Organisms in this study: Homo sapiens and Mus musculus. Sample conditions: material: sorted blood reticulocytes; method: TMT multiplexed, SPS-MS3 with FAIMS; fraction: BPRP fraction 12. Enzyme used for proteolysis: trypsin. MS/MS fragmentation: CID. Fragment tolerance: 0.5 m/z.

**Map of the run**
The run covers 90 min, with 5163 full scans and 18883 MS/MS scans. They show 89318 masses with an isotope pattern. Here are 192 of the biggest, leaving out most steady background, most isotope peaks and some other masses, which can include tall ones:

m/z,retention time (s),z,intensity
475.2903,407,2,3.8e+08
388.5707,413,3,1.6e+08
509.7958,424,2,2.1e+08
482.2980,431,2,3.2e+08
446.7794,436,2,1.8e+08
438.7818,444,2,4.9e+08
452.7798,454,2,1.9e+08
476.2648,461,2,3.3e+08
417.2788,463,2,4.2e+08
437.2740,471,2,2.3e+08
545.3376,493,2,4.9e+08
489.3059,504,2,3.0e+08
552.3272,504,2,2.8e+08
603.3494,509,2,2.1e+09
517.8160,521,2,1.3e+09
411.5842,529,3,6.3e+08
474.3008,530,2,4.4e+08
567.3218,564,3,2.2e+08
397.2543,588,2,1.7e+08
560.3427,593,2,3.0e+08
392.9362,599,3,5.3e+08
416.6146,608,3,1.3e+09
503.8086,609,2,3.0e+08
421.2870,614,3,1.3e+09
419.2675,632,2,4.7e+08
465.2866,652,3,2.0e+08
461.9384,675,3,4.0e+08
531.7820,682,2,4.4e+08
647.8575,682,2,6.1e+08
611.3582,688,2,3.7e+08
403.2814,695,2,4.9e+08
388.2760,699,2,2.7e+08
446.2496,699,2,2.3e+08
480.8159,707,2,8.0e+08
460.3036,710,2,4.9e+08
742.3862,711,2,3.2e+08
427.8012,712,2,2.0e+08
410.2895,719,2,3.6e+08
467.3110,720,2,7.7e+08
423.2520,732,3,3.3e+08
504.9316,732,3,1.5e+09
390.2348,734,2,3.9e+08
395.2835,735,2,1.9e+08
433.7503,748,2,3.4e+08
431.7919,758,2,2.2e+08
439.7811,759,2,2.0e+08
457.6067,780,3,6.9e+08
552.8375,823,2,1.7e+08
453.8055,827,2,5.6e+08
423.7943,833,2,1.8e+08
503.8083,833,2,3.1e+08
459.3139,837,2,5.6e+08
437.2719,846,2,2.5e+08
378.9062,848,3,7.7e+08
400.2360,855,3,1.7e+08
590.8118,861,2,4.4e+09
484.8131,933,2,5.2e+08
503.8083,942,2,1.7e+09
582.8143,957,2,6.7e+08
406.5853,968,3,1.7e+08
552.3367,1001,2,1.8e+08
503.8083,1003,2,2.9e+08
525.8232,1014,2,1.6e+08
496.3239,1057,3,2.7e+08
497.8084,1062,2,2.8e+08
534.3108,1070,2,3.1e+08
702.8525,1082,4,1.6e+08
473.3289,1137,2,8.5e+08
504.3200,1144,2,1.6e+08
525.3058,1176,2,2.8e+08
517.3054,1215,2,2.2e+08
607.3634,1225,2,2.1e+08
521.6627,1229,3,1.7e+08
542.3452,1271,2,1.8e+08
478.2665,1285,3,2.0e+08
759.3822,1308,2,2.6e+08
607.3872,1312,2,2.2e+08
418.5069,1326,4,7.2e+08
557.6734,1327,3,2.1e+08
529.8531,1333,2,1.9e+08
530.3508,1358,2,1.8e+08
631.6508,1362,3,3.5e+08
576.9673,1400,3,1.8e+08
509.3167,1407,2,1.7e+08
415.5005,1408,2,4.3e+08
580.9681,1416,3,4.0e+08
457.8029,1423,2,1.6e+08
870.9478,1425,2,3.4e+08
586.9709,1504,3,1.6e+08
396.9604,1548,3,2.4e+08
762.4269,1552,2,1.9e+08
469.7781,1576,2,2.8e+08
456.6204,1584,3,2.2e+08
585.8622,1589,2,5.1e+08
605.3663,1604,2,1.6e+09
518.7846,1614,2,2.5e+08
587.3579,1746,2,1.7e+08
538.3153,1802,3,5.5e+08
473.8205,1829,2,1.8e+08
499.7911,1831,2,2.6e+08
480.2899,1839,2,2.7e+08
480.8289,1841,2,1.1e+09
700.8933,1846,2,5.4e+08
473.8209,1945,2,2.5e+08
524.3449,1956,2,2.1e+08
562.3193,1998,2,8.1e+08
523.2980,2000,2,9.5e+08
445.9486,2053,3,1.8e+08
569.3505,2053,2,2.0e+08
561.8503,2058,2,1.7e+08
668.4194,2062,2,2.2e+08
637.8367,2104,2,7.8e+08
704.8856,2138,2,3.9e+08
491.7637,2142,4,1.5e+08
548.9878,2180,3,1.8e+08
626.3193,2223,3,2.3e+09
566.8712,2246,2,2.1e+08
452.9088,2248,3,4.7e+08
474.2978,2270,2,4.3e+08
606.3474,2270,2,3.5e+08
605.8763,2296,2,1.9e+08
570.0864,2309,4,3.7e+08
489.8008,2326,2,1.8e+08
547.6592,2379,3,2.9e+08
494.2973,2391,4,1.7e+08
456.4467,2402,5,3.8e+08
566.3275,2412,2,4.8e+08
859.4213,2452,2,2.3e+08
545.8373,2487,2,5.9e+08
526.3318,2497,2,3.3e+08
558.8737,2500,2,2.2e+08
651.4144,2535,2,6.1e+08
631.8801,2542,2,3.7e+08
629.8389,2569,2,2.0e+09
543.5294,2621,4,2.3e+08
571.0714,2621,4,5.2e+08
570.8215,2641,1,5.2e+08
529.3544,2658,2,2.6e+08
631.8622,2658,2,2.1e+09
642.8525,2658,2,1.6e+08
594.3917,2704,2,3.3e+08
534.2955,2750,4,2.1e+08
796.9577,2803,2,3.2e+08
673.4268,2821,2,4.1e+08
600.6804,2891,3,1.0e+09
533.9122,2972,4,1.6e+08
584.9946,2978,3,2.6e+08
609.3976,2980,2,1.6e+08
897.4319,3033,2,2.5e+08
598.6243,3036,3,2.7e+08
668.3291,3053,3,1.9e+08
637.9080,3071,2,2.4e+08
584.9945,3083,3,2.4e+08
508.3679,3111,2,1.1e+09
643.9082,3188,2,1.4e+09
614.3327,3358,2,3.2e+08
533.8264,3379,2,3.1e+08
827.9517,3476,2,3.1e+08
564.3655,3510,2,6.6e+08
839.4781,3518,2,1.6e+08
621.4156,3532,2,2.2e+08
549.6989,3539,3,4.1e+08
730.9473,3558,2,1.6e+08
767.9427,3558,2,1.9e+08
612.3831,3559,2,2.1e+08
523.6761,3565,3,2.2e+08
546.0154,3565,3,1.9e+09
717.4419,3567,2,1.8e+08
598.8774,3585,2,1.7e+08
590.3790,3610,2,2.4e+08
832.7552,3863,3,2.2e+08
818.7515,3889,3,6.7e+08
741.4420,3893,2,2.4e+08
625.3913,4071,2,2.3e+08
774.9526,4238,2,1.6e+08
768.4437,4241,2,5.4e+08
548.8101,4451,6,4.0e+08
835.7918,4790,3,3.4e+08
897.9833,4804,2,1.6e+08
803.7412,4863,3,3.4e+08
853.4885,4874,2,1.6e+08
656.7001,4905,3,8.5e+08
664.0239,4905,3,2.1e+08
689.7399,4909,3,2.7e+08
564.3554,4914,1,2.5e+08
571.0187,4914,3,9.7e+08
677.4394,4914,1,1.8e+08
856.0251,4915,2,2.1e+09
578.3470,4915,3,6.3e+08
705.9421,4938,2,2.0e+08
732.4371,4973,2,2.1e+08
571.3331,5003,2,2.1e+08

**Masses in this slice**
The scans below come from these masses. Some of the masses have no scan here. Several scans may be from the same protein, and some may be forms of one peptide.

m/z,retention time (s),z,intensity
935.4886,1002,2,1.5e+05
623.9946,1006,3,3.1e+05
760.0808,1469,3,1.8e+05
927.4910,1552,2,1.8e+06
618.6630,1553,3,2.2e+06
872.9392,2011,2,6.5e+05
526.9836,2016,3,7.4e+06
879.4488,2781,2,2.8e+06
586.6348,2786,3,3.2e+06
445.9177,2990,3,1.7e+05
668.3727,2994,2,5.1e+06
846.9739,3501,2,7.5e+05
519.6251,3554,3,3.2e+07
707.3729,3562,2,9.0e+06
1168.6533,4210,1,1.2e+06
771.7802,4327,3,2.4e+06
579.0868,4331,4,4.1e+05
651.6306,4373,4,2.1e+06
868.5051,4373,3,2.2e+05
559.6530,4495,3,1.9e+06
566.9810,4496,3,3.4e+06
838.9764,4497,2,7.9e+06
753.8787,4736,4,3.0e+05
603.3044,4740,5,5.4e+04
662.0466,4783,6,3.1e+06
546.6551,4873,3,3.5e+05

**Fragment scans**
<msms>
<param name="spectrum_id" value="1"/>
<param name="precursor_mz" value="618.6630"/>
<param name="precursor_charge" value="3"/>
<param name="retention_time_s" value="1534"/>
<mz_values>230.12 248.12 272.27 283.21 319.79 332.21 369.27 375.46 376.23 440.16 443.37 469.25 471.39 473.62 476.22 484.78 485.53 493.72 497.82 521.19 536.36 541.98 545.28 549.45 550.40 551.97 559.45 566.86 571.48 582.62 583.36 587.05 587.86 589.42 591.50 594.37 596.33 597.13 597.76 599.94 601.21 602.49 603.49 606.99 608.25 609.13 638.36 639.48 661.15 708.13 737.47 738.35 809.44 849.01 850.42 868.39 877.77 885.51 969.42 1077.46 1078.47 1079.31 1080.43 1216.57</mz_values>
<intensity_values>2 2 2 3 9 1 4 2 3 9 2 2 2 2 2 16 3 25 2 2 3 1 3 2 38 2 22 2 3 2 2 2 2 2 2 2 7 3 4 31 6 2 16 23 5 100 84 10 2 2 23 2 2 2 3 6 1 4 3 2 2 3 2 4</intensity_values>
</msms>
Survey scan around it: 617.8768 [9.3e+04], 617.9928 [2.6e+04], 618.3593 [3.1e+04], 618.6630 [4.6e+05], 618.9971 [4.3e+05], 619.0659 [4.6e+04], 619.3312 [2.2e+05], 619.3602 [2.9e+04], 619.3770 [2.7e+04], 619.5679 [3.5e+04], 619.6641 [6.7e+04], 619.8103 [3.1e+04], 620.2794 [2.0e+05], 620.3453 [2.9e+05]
Leading candidate: [TMT6plex]-STGQPGQTMVPTPAPR, probability 99%
From: EH domain-binding protein 1-like protein 1 (Ehbp1l1, Q99MS7)
Matched peaks:
272.27 y2
440.16 y4
638.36 y6
319.79 y6²⁺
737.47 y7
369.27 y7²⁺
969.42 y9
549.45 y10²⁺
603.49 b4
885.51 b7
493.72 b8²⁺
559.45 b9²⁺
1216.57 b10
609.13 b10²⁺
850.42 y8-H2O
484.78 b8-H2O²⁺
550.40 b9-H2O²⁺
599.94 b10-H2O²⁺
639.48 y6+i
738.35 y7+i

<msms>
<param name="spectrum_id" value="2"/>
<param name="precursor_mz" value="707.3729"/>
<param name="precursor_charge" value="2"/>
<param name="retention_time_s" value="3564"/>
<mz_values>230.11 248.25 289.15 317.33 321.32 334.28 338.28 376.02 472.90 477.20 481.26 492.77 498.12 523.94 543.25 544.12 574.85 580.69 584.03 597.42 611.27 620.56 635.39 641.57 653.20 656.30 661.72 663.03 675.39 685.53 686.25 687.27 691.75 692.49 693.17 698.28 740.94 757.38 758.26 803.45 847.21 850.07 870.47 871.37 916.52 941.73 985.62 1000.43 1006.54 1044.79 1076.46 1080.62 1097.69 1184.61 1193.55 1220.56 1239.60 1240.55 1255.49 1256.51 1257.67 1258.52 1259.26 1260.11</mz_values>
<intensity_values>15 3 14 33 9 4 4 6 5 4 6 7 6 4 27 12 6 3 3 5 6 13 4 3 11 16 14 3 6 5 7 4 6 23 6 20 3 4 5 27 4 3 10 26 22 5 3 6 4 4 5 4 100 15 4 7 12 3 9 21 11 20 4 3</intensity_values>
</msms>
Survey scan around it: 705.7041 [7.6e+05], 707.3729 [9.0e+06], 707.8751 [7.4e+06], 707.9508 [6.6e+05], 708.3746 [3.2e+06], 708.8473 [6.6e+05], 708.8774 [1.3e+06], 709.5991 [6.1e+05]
Leading candidate: [TMT6plex]-SPELFLC[Carbamidomethyl]YR, probability 99%
From: DENN domain-containing protein 4C (Dennd4c, A6H8H2)
Matched peaks:
338.28 y2
498.12 y3
611.27 y4
758.26 y5
871.37 y6
1000.43 y7
1097.69 y8
317.33 b1
543.25 b3
656.30 b4
803.45 b5
916.52 b6
1076.46 b7
1239.60 b8
481.26 y3-NH3
289.15 a1
698.28 precursor-H2O²⁺
544.12 b3+i
1240.55 b8+i

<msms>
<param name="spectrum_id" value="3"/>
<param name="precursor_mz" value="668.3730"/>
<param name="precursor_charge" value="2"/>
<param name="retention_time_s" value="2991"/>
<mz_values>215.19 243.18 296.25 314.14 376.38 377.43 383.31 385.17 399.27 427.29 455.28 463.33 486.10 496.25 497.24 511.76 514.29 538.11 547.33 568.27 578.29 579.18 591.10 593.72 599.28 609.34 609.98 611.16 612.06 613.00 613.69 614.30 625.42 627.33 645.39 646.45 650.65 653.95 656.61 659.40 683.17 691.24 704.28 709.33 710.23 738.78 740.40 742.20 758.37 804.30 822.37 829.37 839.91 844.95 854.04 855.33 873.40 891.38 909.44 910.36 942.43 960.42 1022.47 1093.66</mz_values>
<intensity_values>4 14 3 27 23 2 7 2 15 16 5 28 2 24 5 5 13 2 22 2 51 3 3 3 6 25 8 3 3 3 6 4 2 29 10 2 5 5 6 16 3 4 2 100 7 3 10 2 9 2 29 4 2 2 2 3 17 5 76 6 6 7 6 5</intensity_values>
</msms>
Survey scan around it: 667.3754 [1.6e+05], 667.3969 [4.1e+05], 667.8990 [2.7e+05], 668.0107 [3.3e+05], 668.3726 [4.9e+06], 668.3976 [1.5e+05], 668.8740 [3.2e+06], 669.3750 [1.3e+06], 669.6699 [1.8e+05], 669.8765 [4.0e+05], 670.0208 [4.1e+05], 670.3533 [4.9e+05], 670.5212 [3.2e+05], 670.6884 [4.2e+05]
Leading candidate: LEAISIMDSK[TMT6plex], probability 99%
From: Valine--tRNA ligase (Vars1, Q9Z1Q9)
Matched peaks:
376.38 y1
463.33 y2
578.29 y3
709.33 y4
822.37 y5
909.44 y6
455.28 y6²⁺
1022.47 y7
511.76 y7²⁺
1093.66 y8
547.33 y8²⁺
243.18 b2
314.14 b3
427.29 b4
514.29 b5
627.33 b6
758.37 b7
873.40 b8
960.42 b9
691.24 y4-H2O
891.38 y6-H2O
296.25 b3-H2O
496.25 b5-H2O
609.34 b6-H2O
740.40 b7-H2O
855.33 b8-H2O
942.43 b9-H2O
215.19 a2
399.27 a4
659.40 precursor-H2O²⁺
377.43 y1+i
497.24 b5-H2O+i
579.18 y3+i
710.23 y4+i
910.36 y6+i

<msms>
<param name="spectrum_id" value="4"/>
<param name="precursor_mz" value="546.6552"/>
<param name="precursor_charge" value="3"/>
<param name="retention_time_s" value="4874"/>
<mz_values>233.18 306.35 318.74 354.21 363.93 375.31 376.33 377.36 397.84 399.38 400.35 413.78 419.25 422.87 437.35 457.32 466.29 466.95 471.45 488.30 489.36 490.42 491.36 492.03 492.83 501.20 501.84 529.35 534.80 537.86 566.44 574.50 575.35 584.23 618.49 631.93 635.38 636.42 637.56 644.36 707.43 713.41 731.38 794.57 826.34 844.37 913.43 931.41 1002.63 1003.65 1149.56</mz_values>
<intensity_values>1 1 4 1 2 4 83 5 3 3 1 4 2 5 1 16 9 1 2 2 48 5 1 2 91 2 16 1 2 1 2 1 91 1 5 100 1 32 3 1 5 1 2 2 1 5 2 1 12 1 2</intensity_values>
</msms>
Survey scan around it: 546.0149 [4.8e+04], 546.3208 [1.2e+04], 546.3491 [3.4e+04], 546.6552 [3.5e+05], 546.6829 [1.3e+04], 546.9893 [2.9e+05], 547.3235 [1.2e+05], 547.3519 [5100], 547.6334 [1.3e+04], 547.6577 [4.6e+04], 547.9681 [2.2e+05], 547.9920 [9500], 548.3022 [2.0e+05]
Leading candidate: [TMT6plex]-ADIDSISAFLK[TMT6plex], probability 99%
From: Inactive 2'-5' oligoadenylate synthetase 1C (Oas1c, Q924S2)
Matched peaks:
376.33 y1
489.36 y2
636.42 y3
318.74 y3²⁺
707.43 y4
794.57 y5
397.84 y5²⁺
731.38 b5
844.37 b6
422.87 b6²⁺
466.29 b7²⁺
1002.63 b8
501.84 b8²⁺
1149.56 b9
575.35 b9²⁺
631.93 b10²⁺
618.49 y3-H2O
413.78 b6-H2O²⁺
913.43 b7-H2O
457.32 b7-H2O²⁺
492.83 b8-H2O²⁺
377.36 y1+i
490.42 y2+i
637.56 y3+i
1003.65 b8+i

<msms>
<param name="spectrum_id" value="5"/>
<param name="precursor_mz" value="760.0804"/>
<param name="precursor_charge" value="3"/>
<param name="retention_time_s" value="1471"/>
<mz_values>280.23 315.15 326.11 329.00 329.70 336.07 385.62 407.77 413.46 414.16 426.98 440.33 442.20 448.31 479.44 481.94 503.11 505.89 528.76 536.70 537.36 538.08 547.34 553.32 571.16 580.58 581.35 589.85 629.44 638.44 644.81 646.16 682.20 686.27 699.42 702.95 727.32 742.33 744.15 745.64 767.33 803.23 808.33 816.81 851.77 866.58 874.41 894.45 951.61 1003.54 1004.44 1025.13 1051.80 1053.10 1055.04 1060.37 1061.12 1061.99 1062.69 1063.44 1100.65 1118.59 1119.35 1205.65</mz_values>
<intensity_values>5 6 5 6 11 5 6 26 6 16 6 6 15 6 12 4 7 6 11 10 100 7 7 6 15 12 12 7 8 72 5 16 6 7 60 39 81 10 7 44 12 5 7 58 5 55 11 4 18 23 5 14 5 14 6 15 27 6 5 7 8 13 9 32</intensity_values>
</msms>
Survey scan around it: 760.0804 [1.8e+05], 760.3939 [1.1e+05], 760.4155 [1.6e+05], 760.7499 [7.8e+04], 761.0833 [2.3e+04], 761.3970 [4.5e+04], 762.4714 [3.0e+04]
Leading candidate: [TMT6plex]-K[TMT6plex]VQGSDSDEEVVVATTR, probability 99%
From: Valine--tRNA ligase (Vars1, Q9Z1Q9)
Matched peaks:
448.31 y4
547.34 y5
745.64 y7
874.41 y8
1003.54 y9
1118.59 y10
1205.65 y11
407.77 b3²⁺
537.36 b6²⁺
638.44 b8²⁺
702.95 b9²⁺
767.33 b10²⁺
816.81 b11²⁺
866.58 b12²⁺
951.61 b14²⁺
1004.44 y9+i

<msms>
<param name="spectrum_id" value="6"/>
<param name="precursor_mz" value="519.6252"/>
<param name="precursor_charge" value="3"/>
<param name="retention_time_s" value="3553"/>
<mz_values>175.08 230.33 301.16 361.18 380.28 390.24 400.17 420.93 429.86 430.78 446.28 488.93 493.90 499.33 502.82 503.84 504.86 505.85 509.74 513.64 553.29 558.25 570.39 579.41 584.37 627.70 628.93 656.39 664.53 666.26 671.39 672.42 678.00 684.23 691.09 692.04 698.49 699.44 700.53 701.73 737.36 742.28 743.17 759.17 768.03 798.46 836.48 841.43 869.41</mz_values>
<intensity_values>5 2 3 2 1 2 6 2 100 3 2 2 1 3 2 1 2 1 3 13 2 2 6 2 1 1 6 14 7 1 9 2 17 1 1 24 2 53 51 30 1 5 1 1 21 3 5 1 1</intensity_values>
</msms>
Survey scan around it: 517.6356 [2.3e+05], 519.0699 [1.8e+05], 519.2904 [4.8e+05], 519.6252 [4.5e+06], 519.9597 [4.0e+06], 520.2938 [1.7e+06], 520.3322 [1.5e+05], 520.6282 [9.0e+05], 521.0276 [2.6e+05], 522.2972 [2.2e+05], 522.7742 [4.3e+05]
Leading candidate: not identified

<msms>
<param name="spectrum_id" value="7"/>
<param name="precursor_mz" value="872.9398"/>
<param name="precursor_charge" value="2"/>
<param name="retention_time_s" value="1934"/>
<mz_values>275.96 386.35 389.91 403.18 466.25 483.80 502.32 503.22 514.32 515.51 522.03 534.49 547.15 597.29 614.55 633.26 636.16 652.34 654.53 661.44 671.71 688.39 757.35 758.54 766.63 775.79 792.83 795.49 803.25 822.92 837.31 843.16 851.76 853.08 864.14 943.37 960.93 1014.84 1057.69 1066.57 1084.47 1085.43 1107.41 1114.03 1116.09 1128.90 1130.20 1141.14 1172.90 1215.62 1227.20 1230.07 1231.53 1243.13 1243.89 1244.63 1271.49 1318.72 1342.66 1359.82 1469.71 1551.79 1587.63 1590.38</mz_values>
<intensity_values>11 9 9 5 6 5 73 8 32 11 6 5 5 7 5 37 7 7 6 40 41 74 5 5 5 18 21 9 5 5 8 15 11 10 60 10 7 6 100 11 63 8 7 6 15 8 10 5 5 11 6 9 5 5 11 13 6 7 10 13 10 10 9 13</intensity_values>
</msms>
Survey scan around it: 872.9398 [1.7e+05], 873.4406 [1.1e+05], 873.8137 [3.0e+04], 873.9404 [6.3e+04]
Leading candidate: [TMT6plex]-GVQFPPSDGEPETR, probability 99%
From: TOM1-like protein 1 (Tom1l1, Q923U0)
Matched peaks:
275.96 y2
502.32 y4
688.39 y6
803.25 y7
1084.47 y10
1231.53 y11
1359.82 y12
386.35 b2
514.32 b3
661.44 b4
1057.69 b8
1243.89 b10
1469.71 b12
1066.57 y10-H2O
1342.66 y12-NH3
1215.62 a10
864.14 precursor-H2O²⁺
503.22 y4+i
515.51 b3+i
1085.43 y10+i

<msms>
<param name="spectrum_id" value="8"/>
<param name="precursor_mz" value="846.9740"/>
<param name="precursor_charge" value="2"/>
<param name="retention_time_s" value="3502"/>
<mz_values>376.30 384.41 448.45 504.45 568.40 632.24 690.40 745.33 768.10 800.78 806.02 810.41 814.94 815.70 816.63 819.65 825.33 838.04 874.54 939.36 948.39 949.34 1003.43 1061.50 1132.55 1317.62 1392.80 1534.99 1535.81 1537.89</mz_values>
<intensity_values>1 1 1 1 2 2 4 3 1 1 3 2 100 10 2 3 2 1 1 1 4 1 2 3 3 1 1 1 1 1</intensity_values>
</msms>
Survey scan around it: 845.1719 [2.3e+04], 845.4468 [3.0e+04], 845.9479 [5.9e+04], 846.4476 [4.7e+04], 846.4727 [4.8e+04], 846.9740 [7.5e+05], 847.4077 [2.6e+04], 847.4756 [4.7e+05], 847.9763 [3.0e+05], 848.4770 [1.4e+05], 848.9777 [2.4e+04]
Leading candidate: [TMT6plex]-AM[Oxidation]LAIEEWQK[TMT6plex], probability 99%
From: EH domain-binding protein 1-like protein 1 (Ehbp1l1, Q99MS7)
Matched peaks:
376.30 y1
690.40 y3
819.65 y4
948.39 y5
1061.50 y6
1132.55 y7
745.33 b5
1003.43 b7
1317.62 b9
949.34 y5+i

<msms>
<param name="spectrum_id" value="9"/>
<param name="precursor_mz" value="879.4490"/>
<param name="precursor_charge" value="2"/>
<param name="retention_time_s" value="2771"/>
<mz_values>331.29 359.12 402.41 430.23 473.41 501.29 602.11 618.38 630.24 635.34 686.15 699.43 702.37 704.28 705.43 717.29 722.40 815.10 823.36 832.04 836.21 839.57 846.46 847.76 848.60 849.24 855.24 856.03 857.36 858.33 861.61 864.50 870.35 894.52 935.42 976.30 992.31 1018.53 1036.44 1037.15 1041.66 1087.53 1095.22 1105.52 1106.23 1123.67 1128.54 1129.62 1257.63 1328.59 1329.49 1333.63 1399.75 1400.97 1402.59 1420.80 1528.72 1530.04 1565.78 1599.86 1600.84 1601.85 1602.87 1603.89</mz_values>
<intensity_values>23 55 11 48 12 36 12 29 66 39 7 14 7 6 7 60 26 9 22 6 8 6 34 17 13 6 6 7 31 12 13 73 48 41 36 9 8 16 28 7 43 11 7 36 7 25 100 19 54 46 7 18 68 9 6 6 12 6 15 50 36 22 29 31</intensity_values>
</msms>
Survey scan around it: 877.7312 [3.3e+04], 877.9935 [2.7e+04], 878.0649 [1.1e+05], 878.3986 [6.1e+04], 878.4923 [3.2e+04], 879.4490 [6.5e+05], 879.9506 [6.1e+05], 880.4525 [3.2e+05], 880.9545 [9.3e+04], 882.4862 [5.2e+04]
Leading candidate: [TMT6plex]-EAAESFATSPLSYR, probability 99%
From: Pyruvate kinase PKLR (Pklr, P53657)
Matched peaks:
635.34 y5
722.40 y6
823.36 y7
894.52 y8
1041.66 y9
1128.54 y10
1257.63 y11
1328.59 y12
1399.75 y13
359.12 b1
430.23 b2
501.29 b3
630.24 b4
717.29 b5
864.50 b6
935.42 b7
1036.44 b8
1123.67 b9
1333.63 b11
1420.80 b12
618.38 y5-NH3
704.28 y6-H2O
705.43 y6-NH3
699.43 b5-H2O
846.46 b6-H2O
1018.53 b8-H2O
1105.52 b9-H2O
1402.59 b12-H2O
1565.78 b13-H2O
331.29 a1
473.41 a3
870.35 precursor-H2O²⁺
1129.62 y10+i
1329.49 y12+i

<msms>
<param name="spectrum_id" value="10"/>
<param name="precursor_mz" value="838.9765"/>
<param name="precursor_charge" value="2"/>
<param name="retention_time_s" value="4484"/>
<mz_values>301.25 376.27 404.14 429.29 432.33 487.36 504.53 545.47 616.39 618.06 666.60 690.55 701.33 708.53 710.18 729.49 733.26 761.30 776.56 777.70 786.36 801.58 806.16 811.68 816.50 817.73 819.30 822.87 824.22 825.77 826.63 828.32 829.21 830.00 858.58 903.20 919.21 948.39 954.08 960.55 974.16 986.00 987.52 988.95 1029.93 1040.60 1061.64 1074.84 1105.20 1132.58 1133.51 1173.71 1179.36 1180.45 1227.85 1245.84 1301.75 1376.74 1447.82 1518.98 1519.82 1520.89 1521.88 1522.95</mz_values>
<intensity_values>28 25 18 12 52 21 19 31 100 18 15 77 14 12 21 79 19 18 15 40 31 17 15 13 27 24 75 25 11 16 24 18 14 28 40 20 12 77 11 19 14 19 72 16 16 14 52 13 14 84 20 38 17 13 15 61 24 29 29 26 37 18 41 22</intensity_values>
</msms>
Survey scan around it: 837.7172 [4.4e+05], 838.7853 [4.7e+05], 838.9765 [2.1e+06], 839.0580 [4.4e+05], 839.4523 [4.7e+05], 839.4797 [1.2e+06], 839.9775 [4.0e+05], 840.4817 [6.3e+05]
Relative to scan 8, the neutral mass is about 16.00 Da lighter. Recurring here: that scan's y1, y3, y4, y5, y6 and y7. Shifted by that mass: scan 8's b5 to 729.49, b7 to 987.52, b9 to 1301.75.
Leading candidate: [TMT6plex]-AMLAIEEWQK[TMT6plex], probability 99%
From: EH domain-binding protein 1-like protein 1 (Ehbp1l1, Q99MS7)
Matched peaks:
376.27 y1
690.55 y3
819.30 y4
948.39 y5
1061.64 y6
1132.58 y7
1245.84 y8
1376.74 y9
301.25 b1
432.33 b2
545.47 b3
616.39 b4
729.49 b5
858.58 b6
987.52 b7
1173.71 b8
1301.75 b9
487.36 y2-NH3
801.58 y4-H2O
830.00 precursor-H2O²⁺
1133.51 y7+i

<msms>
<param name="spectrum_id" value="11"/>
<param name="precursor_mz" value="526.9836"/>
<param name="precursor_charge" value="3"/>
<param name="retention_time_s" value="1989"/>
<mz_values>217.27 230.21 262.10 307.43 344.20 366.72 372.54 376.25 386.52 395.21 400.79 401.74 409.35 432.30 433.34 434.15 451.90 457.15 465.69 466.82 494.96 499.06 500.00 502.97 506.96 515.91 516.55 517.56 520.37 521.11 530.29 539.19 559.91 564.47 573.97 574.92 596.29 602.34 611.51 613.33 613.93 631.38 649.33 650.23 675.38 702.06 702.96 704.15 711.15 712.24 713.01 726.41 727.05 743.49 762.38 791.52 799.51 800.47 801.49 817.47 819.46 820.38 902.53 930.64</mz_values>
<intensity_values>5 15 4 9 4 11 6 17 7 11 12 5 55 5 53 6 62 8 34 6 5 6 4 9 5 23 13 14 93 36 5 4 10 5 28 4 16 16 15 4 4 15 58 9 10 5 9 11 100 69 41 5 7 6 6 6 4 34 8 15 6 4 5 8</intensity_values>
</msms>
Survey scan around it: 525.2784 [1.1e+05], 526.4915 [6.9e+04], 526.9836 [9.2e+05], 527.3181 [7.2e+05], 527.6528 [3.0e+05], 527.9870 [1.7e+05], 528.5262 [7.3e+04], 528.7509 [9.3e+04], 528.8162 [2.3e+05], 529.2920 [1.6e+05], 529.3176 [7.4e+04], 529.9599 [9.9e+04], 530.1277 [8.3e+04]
Leading candidate: [TMT6plex]-RVQFGIESGK[TMT6plex], probability 99%
From: Pyruvate kinase PKLR (Pklr, P53657)
Matched peaks:
376.25 y1
433.34 y2
217.27 y2²⁺
520.37 y3
649.33 y4
762.38 y5
819.46 y6
613.33 b3
307.43 b3²⁺
817.47 b5
409.35 b5²⁺
930.64 b6
465.69 b6²⁺
530.29 b7²⁺
573.97 b8²⁺
602.34 b9²⁺
631.38 y4-H2O
596.29 b3-NH3
743.49 b4-NH3
799.51 b5-H2O
521.11 precursor-H2O³⁺
434.15 y2+i
650.23 y4+i

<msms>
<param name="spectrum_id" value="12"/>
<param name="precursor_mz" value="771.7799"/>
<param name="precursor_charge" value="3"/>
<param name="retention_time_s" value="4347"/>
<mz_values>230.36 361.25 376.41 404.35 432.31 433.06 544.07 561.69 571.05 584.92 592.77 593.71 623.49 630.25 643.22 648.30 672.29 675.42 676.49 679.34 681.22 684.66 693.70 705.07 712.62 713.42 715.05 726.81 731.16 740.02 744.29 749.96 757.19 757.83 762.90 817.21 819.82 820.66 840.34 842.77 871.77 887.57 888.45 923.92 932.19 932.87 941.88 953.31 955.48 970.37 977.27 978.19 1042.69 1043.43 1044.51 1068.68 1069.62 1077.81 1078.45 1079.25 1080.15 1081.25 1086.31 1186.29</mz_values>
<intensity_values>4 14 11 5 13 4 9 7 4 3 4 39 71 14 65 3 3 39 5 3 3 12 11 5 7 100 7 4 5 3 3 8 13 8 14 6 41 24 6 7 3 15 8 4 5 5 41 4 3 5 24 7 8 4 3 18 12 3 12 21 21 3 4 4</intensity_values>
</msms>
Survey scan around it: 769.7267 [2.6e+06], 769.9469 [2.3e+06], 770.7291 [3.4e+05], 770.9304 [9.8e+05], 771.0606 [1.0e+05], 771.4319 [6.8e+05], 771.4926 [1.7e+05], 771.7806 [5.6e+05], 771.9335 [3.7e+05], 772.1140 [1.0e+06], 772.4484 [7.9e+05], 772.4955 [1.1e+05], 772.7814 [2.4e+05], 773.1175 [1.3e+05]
Leading candidate: [TMT6plex]-MAPTPLLDTTRPDSLVK[TMT6plex], probability 99%
From: Autophagy-related protein 2 homolog A (Atg2a, Q6P4T0)
Matched peaks:
376.41 y1
675.42 y4
887.57 y6
623.49 y9²⁺
842.77 y13²⁺
941.88 y15²⁺
977.27 y16²⁺
361.25 b1
432.31 b2
630.25 b4
1068.68 b8
713.42 b11²⁺
762.90 b12²⁺
819.82 b13²⁺
404.35 a2
676.49 y4+i
888.45 y6+i
1069.62 b8+i

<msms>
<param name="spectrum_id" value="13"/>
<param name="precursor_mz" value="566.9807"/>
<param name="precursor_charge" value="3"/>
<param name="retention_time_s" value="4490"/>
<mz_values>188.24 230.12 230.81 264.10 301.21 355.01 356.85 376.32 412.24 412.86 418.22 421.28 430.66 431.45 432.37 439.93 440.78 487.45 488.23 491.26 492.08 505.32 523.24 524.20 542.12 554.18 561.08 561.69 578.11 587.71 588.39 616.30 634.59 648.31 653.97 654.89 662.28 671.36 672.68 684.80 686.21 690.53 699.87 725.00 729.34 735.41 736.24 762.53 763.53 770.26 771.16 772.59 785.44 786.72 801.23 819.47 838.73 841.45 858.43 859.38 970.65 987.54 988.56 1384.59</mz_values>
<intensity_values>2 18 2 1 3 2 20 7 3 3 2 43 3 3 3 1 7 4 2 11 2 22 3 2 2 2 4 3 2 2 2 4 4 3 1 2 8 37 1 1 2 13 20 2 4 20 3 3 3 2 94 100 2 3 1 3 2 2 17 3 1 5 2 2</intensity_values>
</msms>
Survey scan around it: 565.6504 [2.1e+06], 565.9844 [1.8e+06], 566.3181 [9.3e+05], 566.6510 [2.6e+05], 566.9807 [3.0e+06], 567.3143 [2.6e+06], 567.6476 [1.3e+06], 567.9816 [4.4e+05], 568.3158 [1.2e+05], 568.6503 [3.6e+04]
Leading candidate: no reliable match

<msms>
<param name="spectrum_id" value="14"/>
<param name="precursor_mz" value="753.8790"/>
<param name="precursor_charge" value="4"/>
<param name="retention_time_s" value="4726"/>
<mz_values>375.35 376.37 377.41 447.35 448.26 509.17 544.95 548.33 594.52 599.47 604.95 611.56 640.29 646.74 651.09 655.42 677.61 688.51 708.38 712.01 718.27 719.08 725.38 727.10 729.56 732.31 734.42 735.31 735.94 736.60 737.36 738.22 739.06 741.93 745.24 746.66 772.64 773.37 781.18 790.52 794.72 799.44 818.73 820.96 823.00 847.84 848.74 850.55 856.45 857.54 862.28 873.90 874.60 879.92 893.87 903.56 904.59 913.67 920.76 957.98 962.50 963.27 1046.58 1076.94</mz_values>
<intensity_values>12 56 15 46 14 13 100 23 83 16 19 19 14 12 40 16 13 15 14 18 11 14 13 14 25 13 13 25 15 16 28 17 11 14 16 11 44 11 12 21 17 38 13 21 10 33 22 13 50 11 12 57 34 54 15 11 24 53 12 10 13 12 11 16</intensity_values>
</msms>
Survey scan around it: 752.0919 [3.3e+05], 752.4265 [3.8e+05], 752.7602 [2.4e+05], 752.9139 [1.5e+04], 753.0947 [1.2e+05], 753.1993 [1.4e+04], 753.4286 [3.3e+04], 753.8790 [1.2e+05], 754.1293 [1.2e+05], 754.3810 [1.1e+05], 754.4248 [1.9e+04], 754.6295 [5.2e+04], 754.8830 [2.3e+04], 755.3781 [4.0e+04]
Leading candidate: [TMT6plex]-AETSDVANAVLDGADC[Carbamidomethyl]IM[Oxidation]LSGETAK[TMT6plex], probability 99%
From: Pyruvate kinase PKLR (Pklr, P53657)
Matched peaks:
376.37 y1
447.35 y2
548.33 y3
734.42 y5
799.44 y13²⁺
913.67 y15²⁺
903.56 b7
708.38 b12²⁺
772.64 b14²⁺
377.41 y1+i
448.26 y2+i

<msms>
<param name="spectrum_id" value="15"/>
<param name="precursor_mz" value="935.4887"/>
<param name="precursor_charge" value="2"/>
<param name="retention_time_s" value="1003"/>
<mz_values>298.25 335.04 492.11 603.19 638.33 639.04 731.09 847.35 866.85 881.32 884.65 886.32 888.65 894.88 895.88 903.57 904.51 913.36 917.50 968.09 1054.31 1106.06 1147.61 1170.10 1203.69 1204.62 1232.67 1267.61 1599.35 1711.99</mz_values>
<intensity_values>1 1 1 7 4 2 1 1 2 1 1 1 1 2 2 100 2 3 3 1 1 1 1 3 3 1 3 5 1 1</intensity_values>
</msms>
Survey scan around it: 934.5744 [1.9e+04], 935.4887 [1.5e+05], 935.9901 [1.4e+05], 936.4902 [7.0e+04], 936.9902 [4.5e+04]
Against scan 1, this peptide measures about 16.00 Da heavier. Shared peaks include scan 1's b4 and y6. Shifted by that mass: that scan's b10 to 1232.67.
Leading candidate: [TMT6plex]-STGQPGQTM[Oxidation]VPTPAPR, probability 90%
From: EH domain-binding protein 1-like protein 1 (Ehbp1l1, Q99MS7)
Matched peaks:
638.33 y6
1267.61 y12
603.19 b4
1232.67 b10

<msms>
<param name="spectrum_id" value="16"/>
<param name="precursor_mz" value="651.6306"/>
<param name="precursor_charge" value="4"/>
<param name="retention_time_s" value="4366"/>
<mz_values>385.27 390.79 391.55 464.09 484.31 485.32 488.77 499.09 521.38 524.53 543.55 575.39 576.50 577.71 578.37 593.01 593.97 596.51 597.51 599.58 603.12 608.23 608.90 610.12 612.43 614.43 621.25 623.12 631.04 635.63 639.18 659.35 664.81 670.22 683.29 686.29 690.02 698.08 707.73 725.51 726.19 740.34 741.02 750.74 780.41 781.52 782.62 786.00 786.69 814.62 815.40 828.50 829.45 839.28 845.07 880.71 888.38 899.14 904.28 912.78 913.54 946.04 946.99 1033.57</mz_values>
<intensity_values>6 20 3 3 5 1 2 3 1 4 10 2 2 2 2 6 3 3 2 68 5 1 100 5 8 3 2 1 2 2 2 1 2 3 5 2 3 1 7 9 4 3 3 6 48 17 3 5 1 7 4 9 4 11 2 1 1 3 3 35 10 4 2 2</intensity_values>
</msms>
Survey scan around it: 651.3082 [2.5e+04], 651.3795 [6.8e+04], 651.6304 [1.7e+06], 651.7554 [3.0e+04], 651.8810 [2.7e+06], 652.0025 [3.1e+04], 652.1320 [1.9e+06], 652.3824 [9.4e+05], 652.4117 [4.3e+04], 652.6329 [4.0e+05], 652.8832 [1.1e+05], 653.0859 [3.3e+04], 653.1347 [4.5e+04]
Leading candidate: [TMT6plex]-VLATVDVNLAHHAGPVPAQVPLR, probability 99%
From: EH domain-binding protein 1-like protein 1 (Ehbp1l1, Q99MS7)
Matched peaks:
385.27 y3
484.31 y4
612.43 y5
780.41 y7
390.79 y7²⁺
488.77 y9²⁺
690.02 y13²⁺
725.51 y14²⁺
839.28 y16²⁺
946.04 y18²⁺
614.43 b4
828.50 b6
786.00 b13²⁺
814.62 b14²⁺
543.55 b14³⁺
912.78 b16²⁺
608.90 b16³⁺
781.52 y7+i
829.45 b6+i

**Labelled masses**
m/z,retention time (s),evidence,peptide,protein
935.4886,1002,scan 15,[TMT6plex]-STGQPGQTM[Oxidation]VPTPAPR,Ehbp1l1
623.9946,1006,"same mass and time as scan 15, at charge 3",[TMT6plex]-STGQPGQTM[Oxidation]VPTPAPR,Ehbp1l1
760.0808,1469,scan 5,[TMT6plex]-K[TMT6plex]VQGSDSDEEVVVATTR,Vars1
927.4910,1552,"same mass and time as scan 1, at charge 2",[TMT6plex]-STGQPGQTMVPTPAPR,Ehbp1l1
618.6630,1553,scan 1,[TMT6plex]-STGQPGQTMVPTPAPR,Ehbp1l1
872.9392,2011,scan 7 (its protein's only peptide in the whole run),[TMT6plex]-GVQFPPSDGEPETR,Tom1l1 (rests on one peptide)
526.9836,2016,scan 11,[TMT6plex]-RVQFGIESGK[TMT6plex],Pklr
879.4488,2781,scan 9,[TMT6plex]-EAAESFATSPLSYR,Pklr
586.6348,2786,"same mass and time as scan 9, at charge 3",[TMT6plex]-EAAESFATSPLSYR,Pklr
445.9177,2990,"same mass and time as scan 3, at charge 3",LEAISIMDSK[TMT6plex],Vars1
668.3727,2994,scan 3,LEAISIMDSK[TMT6plex],Vars1
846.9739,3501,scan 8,[TMT6plex]-AM[Oxidation]LAIEEWQK[TMT6plex],Ehbp1l1
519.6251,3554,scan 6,unlabelled,-
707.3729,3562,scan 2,[TMT6plex]-SPELFLC[Carbamidomethyl]YR,Dennd4c
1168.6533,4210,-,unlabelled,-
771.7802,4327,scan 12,[TMT6plex]-MAPTPLLDTTRPDSLVK[TMT6plex],Atg2a
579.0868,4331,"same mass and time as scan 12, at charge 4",[TMT6plex]-MAPTPLLDTTRPDSLVK[TMT6plex],Atg2a
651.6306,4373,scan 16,[TMT6plex]-VLATVDVNLAHHAGPVPAQVPLR,Ehbp1l1
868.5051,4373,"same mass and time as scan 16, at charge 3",[TMT6plex]-VLATVDVNLAHHAGPVPAQVPLR,Ehbp1l1
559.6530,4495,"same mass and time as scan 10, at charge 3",[TMT6plex]-AMLAIEEWQK[TMT6plex],Ehbp1l1
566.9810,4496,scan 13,unlabelled,-
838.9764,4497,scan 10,[TMT6plex]-AMLAIEEWQK[TMT6plex],Ehbp1l1
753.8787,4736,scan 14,[TMT6plex]-AETSDVANAVLDGADC[Carbamidomethyl]IM[Oxidation]LSGETAK[TMT6plex],Pklr
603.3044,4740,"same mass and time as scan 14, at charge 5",[TMT6plex]-AETSDVANAVLDGADC[Carbamidomethyl]IM[Oxidation]LSGETAK[TMT6plex],Pklr
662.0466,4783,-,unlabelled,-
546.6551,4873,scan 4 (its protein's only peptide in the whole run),[TMT6plex]-ADIDSISAFLK[TMT6plex],Oas1c (rests on one peptide)

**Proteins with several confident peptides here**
- Scans 1, 8, 10, 15 and 16: 3 peptides of EH domain-binding protein 1-like protein 1 (Ehbp1l1, Q99MS7). These scans cover residues 112-134, 290-305 and 1640-1649 of its 1716 residues.
- Scans 3 and 5: 2 peptides of Valine--tRNA ligase (Vars1, Q9Z1Q9). These scans cover residues 520-536 and 608-617 of its 1263 residues.
- Scans 9, 11 and 14: 3 peptides of Pyruvate kinase PKLR (Pklr, P53657). These scans cover residues 136-149, 386-410 and 532-541 of its 574 residues.